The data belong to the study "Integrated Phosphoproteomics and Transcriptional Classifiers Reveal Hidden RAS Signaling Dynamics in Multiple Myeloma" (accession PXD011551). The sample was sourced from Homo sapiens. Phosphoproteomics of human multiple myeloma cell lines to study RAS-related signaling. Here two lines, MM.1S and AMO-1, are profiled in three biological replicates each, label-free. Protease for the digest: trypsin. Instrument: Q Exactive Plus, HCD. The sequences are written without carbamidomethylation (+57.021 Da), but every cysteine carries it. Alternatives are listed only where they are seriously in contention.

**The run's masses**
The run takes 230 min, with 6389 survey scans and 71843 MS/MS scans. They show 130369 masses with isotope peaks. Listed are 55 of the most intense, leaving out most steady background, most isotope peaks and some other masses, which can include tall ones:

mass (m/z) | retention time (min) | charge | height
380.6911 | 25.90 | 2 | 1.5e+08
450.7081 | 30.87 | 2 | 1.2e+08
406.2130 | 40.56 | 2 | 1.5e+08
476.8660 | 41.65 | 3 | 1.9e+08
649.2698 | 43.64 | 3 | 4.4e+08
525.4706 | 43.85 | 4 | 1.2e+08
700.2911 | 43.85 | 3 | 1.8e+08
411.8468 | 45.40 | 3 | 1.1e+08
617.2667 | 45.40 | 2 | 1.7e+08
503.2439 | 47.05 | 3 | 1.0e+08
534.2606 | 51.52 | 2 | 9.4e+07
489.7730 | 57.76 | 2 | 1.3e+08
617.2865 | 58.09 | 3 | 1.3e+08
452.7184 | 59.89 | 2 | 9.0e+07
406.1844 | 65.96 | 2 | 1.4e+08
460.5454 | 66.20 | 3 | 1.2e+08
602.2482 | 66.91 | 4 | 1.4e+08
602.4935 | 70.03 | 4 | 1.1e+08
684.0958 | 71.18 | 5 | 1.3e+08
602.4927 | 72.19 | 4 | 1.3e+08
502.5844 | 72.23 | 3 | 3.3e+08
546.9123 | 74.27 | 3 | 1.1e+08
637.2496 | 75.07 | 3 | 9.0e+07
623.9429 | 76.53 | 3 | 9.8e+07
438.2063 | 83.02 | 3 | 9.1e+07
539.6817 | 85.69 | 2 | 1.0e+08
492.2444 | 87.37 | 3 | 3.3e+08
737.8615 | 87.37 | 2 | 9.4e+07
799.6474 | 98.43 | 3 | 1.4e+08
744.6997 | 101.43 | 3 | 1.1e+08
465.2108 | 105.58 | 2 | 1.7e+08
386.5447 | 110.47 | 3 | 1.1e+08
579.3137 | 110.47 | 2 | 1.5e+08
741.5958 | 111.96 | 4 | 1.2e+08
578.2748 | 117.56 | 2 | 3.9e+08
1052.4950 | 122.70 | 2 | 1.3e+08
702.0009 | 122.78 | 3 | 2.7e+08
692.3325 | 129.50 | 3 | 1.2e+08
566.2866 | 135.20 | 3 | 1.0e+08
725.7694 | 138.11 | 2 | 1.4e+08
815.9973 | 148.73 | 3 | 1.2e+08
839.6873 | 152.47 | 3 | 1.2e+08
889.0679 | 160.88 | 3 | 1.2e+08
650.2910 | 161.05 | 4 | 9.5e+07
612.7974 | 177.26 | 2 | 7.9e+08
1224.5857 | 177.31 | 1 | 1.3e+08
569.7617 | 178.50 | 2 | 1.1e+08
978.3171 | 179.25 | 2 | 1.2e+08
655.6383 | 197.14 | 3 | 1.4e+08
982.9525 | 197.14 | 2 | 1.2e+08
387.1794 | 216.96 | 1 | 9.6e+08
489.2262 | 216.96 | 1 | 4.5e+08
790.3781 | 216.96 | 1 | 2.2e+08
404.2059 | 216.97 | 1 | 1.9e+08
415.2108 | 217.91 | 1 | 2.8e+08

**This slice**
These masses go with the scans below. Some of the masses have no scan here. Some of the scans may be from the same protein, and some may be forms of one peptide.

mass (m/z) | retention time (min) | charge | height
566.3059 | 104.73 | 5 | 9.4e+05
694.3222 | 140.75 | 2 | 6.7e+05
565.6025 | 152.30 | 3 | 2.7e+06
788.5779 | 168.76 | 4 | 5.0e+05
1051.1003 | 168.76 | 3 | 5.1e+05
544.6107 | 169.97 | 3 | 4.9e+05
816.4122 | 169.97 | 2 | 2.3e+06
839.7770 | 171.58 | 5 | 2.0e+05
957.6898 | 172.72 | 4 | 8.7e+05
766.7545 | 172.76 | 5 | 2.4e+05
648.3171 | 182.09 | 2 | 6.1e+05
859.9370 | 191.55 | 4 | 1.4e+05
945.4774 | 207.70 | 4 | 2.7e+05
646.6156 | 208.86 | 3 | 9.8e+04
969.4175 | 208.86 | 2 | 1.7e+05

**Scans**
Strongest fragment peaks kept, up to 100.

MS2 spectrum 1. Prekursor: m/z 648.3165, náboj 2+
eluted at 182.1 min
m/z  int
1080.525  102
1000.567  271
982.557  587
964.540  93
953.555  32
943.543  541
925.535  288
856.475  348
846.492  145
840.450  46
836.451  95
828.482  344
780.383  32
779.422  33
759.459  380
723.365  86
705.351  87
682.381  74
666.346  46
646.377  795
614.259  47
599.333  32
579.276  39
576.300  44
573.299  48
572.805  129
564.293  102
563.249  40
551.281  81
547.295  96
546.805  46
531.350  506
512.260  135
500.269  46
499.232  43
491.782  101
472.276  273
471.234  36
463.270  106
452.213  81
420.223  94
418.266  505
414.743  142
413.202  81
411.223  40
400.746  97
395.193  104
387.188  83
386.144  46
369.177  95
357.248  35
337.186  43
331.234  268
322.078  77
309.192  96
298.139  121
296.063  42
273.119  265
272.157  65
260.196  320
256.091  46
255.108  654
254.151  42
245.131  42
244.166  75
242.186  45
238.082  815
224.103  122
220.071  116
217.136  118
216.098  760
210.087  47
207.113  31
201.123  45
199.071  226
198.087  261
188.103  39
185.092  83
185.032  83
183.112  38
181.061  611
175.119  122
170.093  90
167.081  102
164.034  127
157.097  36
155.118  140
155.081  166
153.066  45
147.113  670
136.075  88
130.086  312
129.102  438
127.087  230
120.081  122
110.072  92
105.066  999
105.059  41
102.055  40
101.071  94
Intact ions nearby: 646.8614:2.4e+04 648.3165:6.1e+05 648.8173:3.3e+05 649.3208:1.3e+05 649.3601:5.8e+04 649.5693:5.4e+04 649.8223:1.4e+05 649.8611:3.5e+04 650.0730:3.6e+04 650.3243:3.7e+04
Hits:
1. SQGPS[+79.9663]LDLSALK | confident, 98%
Source protein: Formin-like protein 1 (FMNL1, O95466)
Explained peaks: 101.071 [immonium Q] | 127.087 [internal GP-CO] | 129.102 [y1-H2O] | 130.086 [y1-NH3] | 147.113 [y1] | 155.081 [internal GP] | 183.112 [internal LS-H2O] | 188.103 [a2] | 198.087 [b2-H2O] | 199.071 [b2-NH3] | 201.123 [internal LS] | 216.098 [b2] | 242.186 [y2-H2O] | 255.108 [b3-H2O] | 256.091 [b3-NH3] | 260.196 [y2] | 273.119 [b3] | 322.078 [internal GPS[+79.9663]] | 331.234 [y3] | 387.188 [internal DLSA] | 414.743 [y8-H3PO4++] | 418.266 [y4] | 463.270 [y9-H3PO4++] | 491.782 [y10-H3PO4++] | 512.260 [y9++] | 531.350 [y5] | 599.333 [p-H3PO4++] | 646.377 [y6] | 759.459 [y7] | 780.383 [b8-H3PO4] | 828.482 [y8-H3PO4] | 925.535 [y9-H3PO4] | 982.557 [y10-H3PO4] | 1080.525 [y10]

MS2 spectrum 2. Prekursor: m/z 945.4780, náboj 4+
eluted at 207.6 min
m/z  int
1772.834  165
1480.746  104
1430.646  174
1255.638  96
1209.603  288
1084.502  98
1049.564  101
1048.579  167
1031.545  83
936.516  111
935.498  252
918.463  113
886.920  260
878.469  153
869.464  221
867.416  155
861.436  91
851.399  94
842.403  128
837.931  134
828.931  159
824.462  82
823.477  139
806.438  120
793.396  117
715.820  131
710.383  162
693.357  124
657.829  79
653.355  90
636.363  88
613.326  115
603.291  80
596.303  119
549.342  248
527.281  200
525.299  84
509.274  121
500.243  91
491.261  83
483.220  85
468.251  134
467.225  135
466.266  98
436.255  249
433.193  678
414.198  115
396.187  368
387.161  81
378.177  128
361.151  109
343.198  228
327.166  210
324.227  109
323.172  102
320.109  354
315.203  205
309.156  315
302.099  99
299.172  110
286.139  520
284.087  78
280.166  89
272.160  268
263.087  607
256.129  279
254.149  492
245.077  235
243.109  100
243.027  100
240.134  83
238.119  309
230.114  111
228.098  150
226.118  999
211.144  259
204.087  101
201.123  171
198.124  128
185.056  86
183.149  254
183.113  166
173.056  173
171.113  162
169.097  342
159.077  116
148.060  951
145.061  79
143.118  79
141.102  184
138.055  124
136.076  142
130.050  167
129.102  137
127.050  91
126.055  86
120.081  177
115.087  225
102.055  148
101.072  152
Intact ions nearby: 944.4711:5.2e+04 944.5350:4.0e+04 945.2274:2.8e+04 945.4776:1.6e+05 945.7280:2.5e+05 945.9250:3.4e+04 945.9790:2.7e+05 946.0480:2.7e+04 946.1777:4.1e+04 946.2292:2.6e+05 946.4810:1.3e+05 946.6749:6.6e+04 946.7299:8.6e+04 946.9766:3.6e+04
Hits:
1. LSAAPCIRPSSS[+79.9663]PPTVAPASASLPQPILSNQGILGDE | likely, 65%
2. LSAAPCIRPSS[+79.9663]SPPTVAPASASLPQPILSNQGILGDE | unlikely, 15%
3. LSAAPCIRPS[+79.9663]SSPPTVAPASASLPQPILSNQGILGDE | unlikely, 5%
Source protein: Isoform 4 of Nischarin (NISCH, Q9Y2I1-4)
Explained peaks, assuming the first: 101.072 [immonium Q] | 102.055 [immonium E] | 130.050 [y1-H2O] | 148.060 [y1] | 183.113 [b2-H2O] | 201.123 [b2] | 230.114 [internal SAA] | 238.119 [internal PAS-H2O] | 240.134 [internal AAP] | 245.077 [y2-H2O] | 254.149 [b3-H2O] | 256.129 [internal PAS] | 263.087 [y2] | 272.160 [b3] | 286.139 [internal LGD] | 299.172 [internal QGI] | 302.099 [y3-H2O] | 315.203 [a4] | 320.109 [y3] | 323.172 [internal PQP] | 324.227 [internal PIL] | 327.166 [internal SAAP] | 343.198 [b4] | 387.161 [internal SNQG] | 414.198 [internal PASAS] | 433.193 [y4] | 436.255 [internal LPQP] | 466.266 [internal PPTVA] | 525.299 [internal PILSN] | 527.281 [b10++] | 549.342 [internal PQPIL] | 603.291 [y6] | 837.931 [b17-H3PO4++] | 842.403 [b16-H2O++] | 851.399 [b16++] | 869.464 [b8] | 886.920 [b17++] | 1084.502 [b22-H2O++] | 1209.603 [b12-H3PO4] | 1255.638 [y12] | 1480.746 [y14] | 1772.834 [b17]

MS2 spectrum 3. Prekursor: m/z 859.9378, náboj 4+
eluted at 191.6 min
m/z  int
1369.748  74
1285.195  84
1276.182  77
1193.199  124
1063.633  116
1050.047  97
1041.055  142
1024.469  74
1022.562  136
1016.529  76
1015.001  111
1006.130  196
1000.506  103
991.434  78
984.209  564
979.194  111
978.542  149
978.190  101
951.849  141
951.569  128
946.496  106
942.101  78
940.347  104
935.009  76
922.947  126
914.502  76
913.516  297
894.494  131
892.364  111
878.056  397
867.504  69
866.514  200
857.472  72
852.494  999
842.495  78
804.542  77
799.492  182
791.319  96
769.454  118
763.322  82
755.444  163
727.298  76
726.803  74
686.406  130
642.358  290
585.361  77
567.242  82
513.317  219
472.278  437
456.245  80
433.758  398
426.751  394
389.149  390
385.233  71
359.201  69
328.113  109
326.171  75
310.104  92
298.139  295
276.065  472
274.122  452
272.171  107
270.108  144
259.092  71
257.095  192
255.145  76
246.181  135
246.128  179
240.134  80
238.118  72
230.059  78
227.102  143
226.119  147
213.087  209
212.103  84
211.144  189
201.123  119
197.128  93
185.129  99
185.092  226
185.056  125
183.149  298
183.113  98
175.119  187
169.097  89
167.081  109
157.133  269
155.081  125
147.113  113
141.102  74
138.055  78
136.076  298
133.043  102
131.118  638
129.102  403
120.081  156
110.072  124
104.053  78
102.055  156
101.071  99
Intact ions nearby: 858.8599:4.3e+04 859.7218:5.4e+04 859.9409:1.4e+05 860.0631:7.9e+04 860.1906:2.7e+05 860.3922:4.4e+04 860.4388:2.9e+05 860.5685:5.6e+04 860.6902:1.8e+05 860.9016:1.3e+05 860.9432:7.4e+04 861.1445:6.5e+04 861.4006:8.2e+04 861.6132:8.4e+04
Hits:
1. LCDPDGLS[+79.9663]DEEDQKPVRLPLKVPIELQPR | confident, 99%
Source protein: Protein cramped-like (CRAMP1, Q96RY5)
Explained peaks: 101.071 [immonium Q] | 102.055 [immonium E] | 133.043 [immonium C(cam)] | 175.119 [y1] | 246.128 [a2] | 255.145 [y2-NH3] | 270.108 [internal PDG] | 272.171 [y2] | 274.122 [b2] | 328.113 [internal DPD] | 389.149 [b3] | 426.751 [y7++] | 513.317 [y4] | 642.358 [y5] | 755.444 [y6] | 852.494 [y7] | 878.056 [y15++] | 942.101 [y16++] | 951.569 [y8] | 1006.130 [y17++] | 1063.633 [y18++] | 1369.748 [y24-H3PO4++]

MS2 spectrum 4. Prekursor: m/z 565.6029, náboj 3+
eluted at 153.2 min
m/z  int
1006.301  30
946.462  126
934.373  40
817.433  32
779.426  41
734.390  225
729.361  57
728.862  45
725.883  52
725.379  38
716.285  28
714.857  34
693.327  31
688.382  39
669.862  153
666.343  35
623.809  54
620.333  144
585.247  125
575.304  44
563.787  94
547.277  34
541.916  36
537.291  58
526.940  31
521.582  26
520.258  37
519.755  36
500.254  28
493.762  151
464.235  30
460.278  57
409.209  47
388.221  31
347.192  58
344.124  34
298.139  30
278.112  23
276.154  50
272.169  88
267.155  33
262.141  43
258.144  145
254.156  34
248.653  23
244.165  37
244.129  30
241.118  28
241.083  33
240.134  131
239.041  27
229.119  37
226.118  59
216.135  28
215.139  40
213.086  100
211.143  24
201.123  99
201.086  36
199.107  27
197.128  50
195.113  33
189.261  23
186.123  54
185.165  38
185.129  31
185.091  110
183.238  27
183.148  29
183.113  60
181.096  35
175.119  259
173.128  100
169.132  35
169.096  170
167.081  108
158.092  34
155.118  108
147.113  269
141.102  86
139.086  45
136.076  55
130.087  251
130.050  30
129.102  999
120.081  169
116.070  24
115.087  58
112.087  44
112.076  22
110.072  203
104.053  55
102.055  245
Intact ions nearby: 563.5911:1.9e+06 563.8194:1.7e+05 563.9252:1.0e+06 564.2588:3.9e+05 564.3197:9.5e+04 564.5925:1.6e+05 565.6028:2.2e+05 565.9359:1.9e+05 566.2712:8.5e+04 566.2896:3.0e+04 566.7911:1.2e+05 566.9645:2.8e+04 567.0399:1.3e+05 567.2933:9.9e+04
Hits:
1. APS[+79.9663]IDGKEELDLAEK | confident, 99%
Source protein: Isoform 2 of Bromodomain-containing protein 8 (BRD8, Q9H0E9-2) (or a close relative)
Explained peaks: 102.055 [immonium E] | 129.102 [y1-H2O] | 130.087 [y1-NH3] | 141.102 [a2] | 147.113 [y1] | 169.096 [b2] | 258.144 [y2-H2O] | 276.154 [y2] | 347.192 [y3] | 460.278 [y4] | 541.916 [y14+++] | 575.304 [y5] | 623.809 [y11++] | 688.382 [y6] | 714.857 [y13-H3PO4++] | 817.433 [y7] | 946.462 [y8]

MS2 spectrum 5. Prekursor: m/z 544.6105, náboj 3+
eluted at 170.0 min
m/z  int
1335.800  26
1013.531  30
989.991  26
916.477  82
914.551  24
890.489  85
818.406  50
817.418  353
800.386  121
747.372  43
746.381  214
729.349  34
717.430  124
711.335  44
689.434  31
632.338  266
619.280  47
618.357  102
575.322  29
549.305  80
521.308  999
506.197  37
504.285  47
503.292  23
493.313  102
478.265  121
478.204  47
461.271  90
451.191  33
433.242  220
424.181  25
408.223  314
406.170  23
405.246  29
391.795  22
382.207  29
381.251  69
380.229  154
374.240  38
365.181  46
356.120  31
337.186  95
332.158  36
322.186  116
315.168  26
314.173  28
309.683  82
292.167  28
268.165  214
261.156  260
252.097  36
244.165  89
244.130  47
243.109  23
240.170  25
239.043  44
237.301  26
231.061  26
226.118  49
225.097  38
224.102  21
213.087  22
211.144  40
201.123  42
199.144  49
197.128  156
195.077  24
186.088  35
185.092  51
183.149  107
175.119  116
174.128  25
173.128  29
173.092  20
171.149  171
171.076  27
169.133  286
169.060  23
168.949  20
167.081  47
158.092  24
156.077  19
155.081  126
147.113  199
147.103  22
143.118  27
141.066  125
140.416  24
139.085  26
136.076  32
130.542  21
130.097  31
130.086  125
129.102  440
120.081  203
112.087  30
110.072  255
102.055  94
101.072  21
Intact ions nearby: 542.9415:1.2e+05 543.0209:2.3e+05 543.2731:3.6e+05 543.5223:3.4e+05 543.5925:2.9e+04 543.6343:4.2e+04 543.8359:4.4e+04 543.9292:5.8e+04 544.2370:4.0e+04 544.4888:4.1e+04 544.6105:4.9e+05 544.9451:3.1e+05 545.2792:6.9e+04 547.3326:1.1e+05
Hits:
1. AS[+79.9663]PGLLPVANGNSLNK | confident, 99%
Source protein: Myocyte-specific enhancer factor 2D (MEF2D, Q14814)
Explained peaks: 129.102 [y1-H2O] | 130.086 [y1-NH3] | 141.066 [b2-H3PO4] | 147.113 [y1] | 155.081 [internal PG] | 158.092 [internal AN-CO] | 169.133 [internal PV-CO] | 173.128 [internal SL-CO] | 183.149 [internal LP-CO] | 186.088 [internal AN] | 197.128 [internal PV] | 201.123 [internal SL] | 211.144 [internal LP] | 239.043 [b2] | 243.109 [internal ANG] | 244.130 [y2-NH3] | 261.156 [y2] | 268.165 [internal PGL] | 315.168 [internal NSL] | 365.181 [y7-NH3++] | 374.240 [y3] | 381.251 [internal PGLL] | 382.207 [internal PVAN] | 408.223 [b5-H3PO4] | 461.271 [y4] | 478.204 [a5] | 506.197 [b5] | 521.308 [b6-H3PO4] | 575.322 [y5] | 618.357 [b7-H3PO4] | 619.280 [b6] | 632.338 [y6] | 717.430 [b8-H3PO4] | 729.349 [y7-NH3] | 746.381 [y7] | 800.386 [y8-NH3] | 817.418 [y8] | 916.477 [y9] | 1013.531 [y10]

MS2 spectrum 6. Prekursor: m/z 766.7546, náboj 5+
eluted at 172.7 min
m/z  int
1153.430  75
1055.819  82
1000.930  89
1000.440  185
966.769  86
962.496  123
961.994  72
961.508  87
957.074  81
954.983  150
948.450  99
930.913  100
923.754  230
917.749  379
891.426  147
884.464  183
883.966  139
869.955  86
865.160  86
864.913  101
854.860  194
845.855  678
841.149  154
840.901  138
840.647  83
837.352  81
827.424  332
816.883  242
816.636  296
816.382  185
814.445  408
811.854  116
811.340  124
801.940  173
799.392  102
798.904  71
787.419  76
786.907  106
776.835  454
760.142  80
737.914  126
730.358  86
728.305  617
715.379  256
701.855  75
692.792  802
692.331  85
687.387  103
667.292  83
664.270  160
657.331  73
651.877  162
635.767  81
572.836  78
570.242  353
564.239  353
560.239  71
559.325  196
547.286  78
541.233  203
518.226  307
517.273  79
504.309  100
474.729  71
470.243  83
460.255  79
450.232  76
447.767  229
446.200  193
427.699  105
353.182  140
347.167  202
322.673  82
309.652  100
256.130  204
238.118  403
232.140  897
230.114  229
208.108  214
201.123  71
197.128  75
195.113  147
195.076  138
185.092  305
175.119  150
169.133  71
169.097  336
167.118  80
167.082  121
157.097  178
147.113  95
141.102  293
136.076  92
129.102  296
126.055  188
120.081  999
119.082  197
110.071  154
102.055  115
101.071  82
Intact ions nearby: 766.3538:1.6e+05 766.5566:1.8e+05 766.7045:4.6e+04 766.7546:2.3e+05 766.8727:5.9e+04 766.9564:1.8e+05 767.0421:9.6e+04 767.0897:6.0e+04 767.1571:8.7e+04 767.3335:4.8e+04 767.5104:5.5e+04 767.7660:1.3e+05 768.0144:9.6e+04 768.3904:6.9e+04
Hits:
1. SPAPPPPAVFPAARPEPGDGLSS[+79.9663]PAGGSYETGDRDDGR via the M+2 peak | probable, 95%
Source protein: Myocyte-specific enhancer factor 2D (MEF2D, Q14814)
Explained peaks: 102.055 [immonium E] | 120.081 [immonium F] | 136.076 [immonium Y] | 141.102 [internal PA-CO] | 157.097 [a2] | 167.082 [b2-H2O] | 167.118 [internal PP-CO] | 169.097 [internal PA] | 175.119 [y1] | 185.092 [b2] | 195.113 [internal PP] | 201.123 [internal LS] | 232.140 [y2] | 238.118 [b3-H2O] | 256.130 [b3] | 309.652 [y5++] | 347.167 [y3] | 353.182 [b4] | 446.200 [y8++] | 450.232 [b5] | 460.255 [internal PAPPP] | 518.226 [y15+++] | 547.286 [b6] | 559.325 [internal PPPPAV] | 635.767 [y11++] | 687.387 [a8] | 692.792 [y13++] | 715.379 [b8] | 728.305 [y14++] | 776.835 [y15++] | 811.340 [y16-H3PO4++] | 814.445 [b9] | 854.860 [y17-H3PO4++] | 954.983 [b20++] | 961.508 [b10]

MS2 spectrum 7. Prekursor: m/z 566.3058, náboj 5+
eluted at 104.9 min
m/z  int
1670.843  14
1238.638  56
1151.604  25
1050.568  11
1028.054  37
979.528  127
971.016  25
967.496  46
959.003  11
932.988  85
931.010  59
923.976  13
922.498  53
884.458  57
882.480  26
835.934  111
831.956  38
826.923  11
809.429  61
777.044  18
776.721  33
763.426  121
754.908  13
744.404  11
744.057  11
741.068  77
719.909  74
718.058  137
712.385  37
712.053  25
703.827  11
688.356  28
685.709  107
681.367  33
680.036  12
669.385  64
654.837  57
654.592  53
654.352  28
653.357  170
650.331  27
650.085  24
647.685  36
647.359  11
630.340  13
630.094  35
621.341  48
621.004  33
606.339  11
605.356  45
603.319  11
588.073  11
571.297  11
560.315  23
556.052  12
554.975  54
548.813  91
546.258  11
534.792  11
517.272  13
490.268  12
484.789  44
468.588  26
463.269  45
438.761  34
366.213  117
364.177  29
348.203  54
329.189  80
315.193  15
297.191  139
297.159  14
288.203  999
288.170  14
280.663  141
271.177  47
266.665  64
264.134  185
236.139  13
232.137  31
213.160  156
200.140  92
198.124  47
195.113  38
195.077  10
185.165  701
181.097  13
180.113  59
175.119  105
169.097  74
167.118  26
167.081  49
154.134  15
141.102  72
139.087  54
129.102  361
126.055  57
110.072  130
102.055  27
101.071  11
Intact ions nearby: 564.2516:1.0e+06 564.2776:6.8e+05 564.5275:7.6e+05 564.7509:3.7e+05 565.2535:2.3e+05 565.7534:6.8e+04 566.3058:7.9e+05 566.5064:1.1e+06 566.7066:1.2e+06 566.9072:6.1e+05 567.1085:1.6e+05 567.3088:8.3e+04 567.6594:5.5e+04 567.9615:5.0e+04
Hits:
1. VIPAKS[+79.9663]PPPPTHSTQLGAPSRKPDLR | confident, 99%
Source protein: Myocyte-specific enhancer factor 2D (MEF2D, Q14814)
Explained peaks: 101.071 [immonium Q] | 110.072 [immonium H] | 141.102 [internal PA-CO] | 167.118 [internal PP-CO] | 169.097 [internal PA] | 175.119 [y1] | 185.165 [a2] | 195.113 [internal PP] | 200.140 [internal AK] | 213.160 [b2] | 271.177 [y2-NH3] | 288.203 [y2] | 297.191 [internal PAK] | 366.213 [y10+++] | 484.789 [y8++] | 490.268 [internal PPPPT] | 548.813 [y10++] | 554.975 [y15+++] | 605.356 [y11++] | 621.004 [y17+++] | 621.341 [y17+++ 13C] | 653.357 [y18+++] | 669.385 [y12++] | 681.367 [internal PSRKPD] | 685.709 [y19+++] | 718.058 [y20+++] | 719.909 [y13++] | 754.908 [y14-NH3++] | 763.426 [y14++] | 831.956 [y15++] | 882.480 [y16++] | 922.498 [y17-NH3++] | 931.010 [y17++] | 967.496 [b9] | 971.016 [y18-NH3++] | 979.528 [y18++] | 1028.054 [y19++]

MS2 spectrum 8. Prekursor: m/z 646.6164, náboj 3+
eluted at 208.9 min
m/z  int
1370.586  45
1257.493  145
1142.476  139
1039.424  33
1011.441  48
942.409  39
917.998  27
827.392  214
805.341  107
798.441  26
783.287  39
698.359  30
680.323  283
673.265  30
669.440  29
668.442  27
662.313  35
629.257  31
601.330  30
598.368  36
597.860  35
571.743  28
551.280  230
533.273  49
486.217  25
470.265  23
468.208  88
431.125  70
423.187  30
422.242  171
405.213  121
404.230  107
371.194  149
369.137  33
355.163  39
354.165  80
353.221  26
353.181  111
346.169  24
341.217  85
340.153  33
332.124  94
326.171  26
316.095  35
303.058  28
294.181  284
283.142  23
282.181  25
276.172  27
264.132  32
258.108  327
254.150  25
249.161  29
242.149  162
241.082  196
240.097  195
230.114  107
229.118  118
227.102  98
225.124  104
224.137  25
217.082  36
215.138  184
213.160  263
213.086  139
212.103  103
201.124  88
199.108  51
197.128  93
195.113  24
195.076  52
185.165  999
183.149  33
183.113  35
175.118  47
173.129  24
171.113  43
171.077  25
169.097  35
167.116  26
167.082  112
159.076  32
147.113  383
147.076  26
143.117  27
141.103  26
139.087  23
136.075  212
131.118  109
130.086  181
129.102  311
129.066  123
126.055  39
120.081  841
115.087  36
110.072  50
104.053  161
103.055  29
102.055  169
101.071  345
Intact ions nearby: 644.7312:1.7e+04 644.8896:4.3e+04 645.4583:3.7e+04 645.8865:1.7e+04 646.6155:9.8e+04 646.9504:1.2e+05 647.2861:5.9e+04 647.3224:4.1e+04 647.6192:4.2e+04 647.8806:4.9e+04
Hits:
1. VLQELDMS[+79.9663]DFEEQFK | confident, 99%
Source protein: Formin-like protein 1 (FMNL1, O95466)
Explained peaks: 101.071 [immonium Q] | 102.055 [immonium E] | 104.053 [immonium M] | 120.081 [immonium F] | 129.102 [y1-H2O] | 130.086 [y1-NH3] | 147.113 [y1] | 185.165 [a2] | 201.124 [internal LD-CO] | 213.160 [b2] | 229.118 [internal LD] | 230.114 [internal QE-CO] | 240.097 [internal QE-H2O] | 242.149 [internal LQ] | 258.108 [internal QE] | 276.172 [y2-H2O] | 294.181 [y2] | 341.217 [b3] | 353.181 [internal LQE-H2O] | 371.194 [internal LQE] | 404.230 [y3-H2O] | 405.213 [y3-NH3] | 422.242 [y3] | 470.265 [b4] | 486.217 [internal QELD] | 533.273 [y4-H2O] | 551.280 [y4] | 571.743 [y9-H3PO4++] | 629.257 [y10-H3PO4++] | 662.313 [y5-H2O] | 680.323 [y5] | 827.392 [y6] | 942.409 [y7] | 1011.441 [y8-H3PO4] | 1142.476 [y9-H3PO4] | 1257.493 [y10-H3PO4] | 1370.586 [y11-H3PO4]

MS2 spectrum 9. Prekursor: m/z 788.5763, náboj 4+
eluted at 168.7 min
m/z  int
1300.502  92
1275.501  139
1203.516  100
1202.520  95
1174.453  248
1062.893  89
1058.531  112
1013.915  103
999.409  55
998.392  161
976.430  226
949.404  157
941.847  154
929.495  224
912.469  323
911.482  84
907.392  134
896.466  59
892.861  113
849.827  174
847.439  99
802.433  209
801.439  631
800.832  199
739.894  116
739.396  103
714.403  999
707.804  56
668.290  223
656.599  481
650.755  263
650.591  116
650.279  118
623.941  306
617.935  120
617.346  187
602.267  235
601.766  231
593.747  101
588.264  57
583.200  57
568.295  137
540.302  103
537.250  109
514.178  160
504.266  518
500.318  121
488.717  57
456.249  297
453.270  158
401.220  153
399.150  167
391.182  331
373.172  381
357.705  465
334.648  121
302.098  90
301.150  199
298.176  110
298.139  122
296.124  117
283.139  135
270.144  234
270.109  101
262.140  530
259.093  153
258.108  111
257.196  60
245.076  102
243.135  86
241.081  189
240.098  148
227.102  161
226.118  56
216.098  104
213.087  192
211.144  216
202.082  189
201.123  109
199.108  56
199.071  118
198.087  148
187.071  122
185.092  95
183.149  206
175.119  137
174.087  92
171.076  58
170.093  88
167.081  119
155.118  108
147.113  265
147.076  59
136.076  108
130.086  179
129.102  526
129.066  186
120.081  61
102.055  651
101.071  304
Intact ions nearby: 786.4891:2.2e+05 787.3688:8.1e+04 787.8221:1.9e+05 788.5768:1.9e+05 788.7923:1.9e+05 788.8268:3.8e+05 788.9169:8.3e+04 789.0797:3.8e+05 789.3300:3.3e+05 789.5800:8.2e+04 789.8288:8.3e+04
Hits:
1. KKGFNGCDS[+79.9663]PEPDGEDS[+79.9663]LEQSPLLEDK | confident, 99%
Source protein: Myocyte-specific enhancer factor 2D (MEF2D, Q14814)
Explained peaks: 101.071 [immonium Q] | 102.055 [immonium E] | 120.081 [immonium F] | 129.102 [b2++] | 130.086 [y1-NH3] | 147.113 [y1] | 167.081 [internal SP-H2O] | 183.149 [internal PL-CO] | 185.092 [internal SP] | 187.071 [internal GE] | 198.087 [internal QS-H2O] | 199.108 [internal PE-CO] | 211.144 [internal PL] | 213.087 [internal PD] | 216.098 [internal QS] | 227.102 [internal PE] | 240.098 [internal EQ-H2O] | 243.135 [internal LE] | 245.076 [internal ED] | 257.196 [b2] | 258.108 [internal EQ] | 262.140 [y2] | 270.109 [internal PDG] | 298.176 [internal SPL] | 302.098 [internal DGE] | 357.705 [y6++] | 373.172 [y3-H2O] | 391.182 [y3] | 399.150 [internal EPDG] | 401.220 [y7++] | 453.270 [internal PLLE] | 456.249 [y8-H2O++] | 488.717 [b9-H3PO4++] | 504.266 [y4] | 514.178 [internal PDGED] | 537.250 [b10-H3PO4++] | 568.295 [internal PLLED] | 601.766 [b11-H3PO4++] | 602.267 [b11-H3PO4++ 13C] | 617.346 [y5] | 650.755 [b11++] | 707.804 [b13-H3PO4++] | 714.403 [y6] | 800.832 [b15-H3PO4++] | 801.439 [y7] | 849.827 [b15++] | 911.482 [y8-H2O] | 912.469 [y8-NH3] | 929.495 [y8] | 941.847 [b17-H3PO4++] | 976.430 [b9-H3PO4] | 998.392 [b18-H3PO4++] | 1058.531 [y9] | 1202.520 [b11-H3PO4] | 1203.516 [b11-H3PO4 13C] | 1300.502 [b11]

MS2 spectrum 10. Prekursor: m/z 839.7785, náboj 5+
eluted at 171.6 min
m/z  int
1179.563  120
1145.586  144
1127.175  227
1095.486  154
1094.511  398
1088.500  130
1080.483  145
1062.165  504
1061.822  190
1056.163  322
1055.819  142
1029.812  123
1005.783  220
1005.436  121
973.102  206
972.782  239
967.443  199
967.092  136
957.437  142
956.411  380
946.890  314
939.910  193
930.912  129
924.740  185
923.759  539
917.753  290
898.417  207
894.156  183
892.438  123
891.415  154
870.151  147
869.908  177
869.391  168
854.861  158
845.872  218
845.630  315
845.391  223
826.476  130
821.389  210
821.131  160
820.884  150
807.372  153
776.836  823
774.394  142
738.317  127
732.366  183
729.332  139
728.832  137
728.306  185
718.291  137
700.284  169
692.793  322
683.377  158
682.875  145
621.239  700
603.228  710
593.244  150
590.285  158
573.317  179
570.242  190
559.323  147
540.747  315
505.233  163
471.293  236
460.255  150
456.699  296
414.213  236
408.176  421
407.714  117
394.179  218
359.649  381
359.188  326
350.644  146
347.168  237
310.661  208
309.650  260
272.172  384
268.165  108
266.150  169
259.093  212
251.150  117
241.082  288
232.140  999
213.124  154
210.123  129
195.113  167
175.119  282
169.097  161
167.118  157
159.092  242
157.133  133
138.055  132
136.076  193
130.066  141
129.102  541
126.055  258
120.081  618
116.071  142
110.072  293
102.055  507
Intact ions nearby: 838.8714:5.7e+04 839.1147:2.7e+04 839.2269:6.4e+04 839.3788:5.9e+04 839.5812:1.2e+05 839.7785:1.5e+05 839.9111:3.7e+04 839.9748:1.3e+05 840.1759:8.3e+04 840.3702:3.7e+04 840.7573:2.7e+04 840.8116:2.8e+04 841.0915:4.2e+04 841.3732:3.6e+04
Hits:
1. ERS[+79.9663]PAPPPPAVFPAARPEPGDGLSS[+79.9663]PAGGSYETGDRDDGR via the M+2 peak | likely, 70%
2. ERS[+79.9663]PAPPPPAVFPAARPEPGDGLS[+79.9663]SPAGGSYETGDRDDGR via the M+2 peak | unlikely, 20%
Source protein: Myocyte-specific enhancer factor 2D (MEF2D, Q14814)
Explained peaks, assuming the first: 102.055 [a1] | 120.081 [immonium F] | 136.076 [immonium Y] | 167.118 [internal PP-CO] | 169.097 [internal PA] | 175.119 [y1] | 195.113 [internal PP] | 232.140 [y2] | 266.150 [internal PAP] | 268.165 [internal PAV] | 309.650 [y5++] | 310.661 [b6-H3PO4++] | 347.168 [y3] | 350.644 [b6-H2O++] | 359.188 [b7-H3PO4++] | 359.649 [b6++] | 407.714 [b8-H3PO4++] | 408.176 [b7++] | 456.699 [b8++] | 460.255 [internal PAPPP] | 505.233 [b9++] | 540.747 [b10++] | 559.323 [internal PPPPAV] | 590.285 [b11++] | 593.244 [a5] | 603.228 [b5-H2O] | 621.239 [b5] | 692.793 [y13++] | 700.284 [b6-H2O] | 718.291 [b6] | 728.306 [y14++] | 776.836 [y15++] | 854.861 [y17-H3PO4++] | 939.910 [y19-H3PO4++] | 956.411 [y28+++] | 1005.436 [y29+++] | 1080.483 [b10] | 1179.563 [b11]

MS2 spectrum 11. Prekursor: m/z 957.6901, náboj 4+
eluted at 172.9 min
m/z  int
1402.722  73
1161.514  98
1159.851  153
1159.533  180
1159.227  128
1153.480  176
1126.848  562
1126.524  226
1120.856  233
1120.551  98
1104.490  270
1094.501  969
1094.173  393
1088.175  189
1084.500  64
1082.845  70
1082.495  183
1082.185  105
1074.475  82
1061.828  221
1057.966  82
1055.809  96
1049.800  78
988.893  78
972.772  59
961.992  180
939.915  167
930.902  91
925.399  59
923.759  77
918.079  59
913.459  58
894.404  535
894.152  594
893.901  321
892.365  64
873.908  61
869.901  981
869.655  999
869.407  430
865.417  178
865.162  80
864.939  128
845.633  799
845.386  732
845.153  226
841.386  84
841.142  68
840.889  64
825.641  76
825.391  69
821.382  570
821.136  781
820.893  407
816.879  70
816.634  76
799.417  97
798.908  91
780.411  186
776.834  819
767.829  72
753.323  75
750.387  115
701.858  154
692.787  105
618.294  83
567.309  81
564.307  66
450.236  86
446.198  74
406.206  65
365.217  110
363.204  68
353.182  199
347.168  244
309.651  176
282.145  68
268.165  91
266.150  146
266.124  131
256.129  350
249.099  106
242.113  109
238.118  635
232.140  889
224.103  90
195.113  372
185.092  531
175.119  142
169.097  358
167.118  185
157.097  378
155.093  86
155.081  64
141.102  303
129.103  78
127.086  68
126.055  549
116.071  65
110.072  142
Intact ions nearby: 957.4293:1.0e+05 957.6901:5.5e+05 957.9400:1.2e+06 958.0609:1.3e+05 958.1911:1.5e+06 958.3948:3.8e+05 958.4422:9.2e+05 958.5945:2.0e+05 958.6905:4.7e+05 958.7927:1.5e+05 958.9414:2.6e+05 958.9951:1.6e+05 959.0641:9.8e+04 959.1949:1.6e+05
Hits:
1. SPAPPPPAVFPAARPEPGDGLSS[+79.9663]PAGGSYETGDRDDGR | likely, 70%
2. SPAPPPPAVFPAARPEPGDGLS[+79.9663]SPAGGSYETGDRDDGR | unlikely, 20%
Source protein: Myocyte-specific enhancer factor 2D (MEF2D, Q14814)
Explained peaks, assuming the first: 157.097 [a2] | 175.119 [y1] | 185.092 [b2] | 232.140 [y2] | 238.118 [b3-H2O] | 256.129 [b3] | 266.150 [internal PAP] | 268.165 [internal PAV] | 309.651 [y5++] | 347.168 [y3] | 353.182 [b4] | 363.204 [internal PAPP] | 365.217 [internal PPAV] | 446.198 [y8++] | 450.236 [b5] | 618.294 [y5] | 692.787 [y13++] | 767.829 [y15-H2O++] | 776.834 [y15++] | 893.901 [y35++++] | 894.152 [y35++++ 13C] | 894.404 [y35++++ 13C2] | 939.915 [y19-H3PO4++] | 988.893 [y19++] | 1126.848 [y33+++]

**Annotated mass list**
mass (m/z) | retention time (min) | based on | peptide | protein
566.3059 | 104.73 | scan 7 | VIPAKS[+79.9663]PPPPTHSTQLGAPSRKPDLR | MEF2D
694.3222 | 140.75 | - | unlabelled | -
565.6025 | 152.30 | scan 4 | APS[+79.9663]IDGKEELDLAEK | BRD8 (or a close relative)
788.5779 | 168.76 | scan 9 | KKGFNGCDS[+79.9663]PEPDGEDS[+79.9663]LEQSPLLEDK | MEF2D
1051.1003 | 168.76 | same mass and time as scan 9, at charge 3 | KKGFNGCDS[+79.9663]PEPDGEDS[+79.9663]LEQSPLLEDK | MEF2D
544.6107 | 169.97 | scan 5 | AS[+79.9663]PGLLPVANGNSLNK | MEF2D
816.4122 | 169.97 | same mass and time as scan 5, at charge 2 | AS[+79.9663]PGLLPVANGNSLNK | MEF2D
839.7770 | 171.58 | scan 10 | ERS[+79.9663]PAPPPPAVFPAARPEPGDGLSS[+79.9663]PAGGSYETGDRDDGR via the M+2 peak (site uncertain) | MEF2D
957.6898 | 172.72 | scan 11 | SPAPPPPAVFPAARPEPGDGLSS[+79.9663]PAGGSYETGDRDDGR (site uncertain) | MEF2D
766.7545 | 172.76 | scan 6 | SPAPPPPAVFPAARPEPGDGLSS[+79.9663]PAGGSYETGDRDDGR via the M+2 peak | MEF2D
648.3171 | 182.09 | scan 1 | SQGPS[+79.9663]LDLSALK | FMNL1
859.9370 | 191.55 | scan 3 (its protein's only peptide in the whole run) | LCDPDGLS[+79.9663]DEEDQKPVRLPLKVPIELQPR | CRAMP1 (rests on one peptide)
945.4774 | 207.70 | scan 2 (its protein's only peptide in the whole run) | LSAAPCIRPSSS[+79.9663]PPTVAPASASLPQPILSNQGILGDE (site uncertain) | NISCH (rests on one peptide)
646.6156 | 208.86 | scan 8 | VLQELDMS[+79.9663]DFEEQFK | FMNL1
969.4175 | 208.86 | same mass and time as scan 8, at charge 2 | VLQELDMS[+79.9663]DFEEQFK | FMNL1

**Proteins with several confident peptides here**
- Scans 1 and 8: 2 peptides of Formin-like protein 1 (FMNL1, O95466). These scans cover residues 668-682 and 685-696 of its 1100 residues.
- Scans 5, 6, 7, 9, 10 and 11: 5 peptides of Myocyte-specific enhancer factor 2D (MEF2D, Q14814). These scans cover residues 90-116, 230-271 and 448-487 of its 521 residues.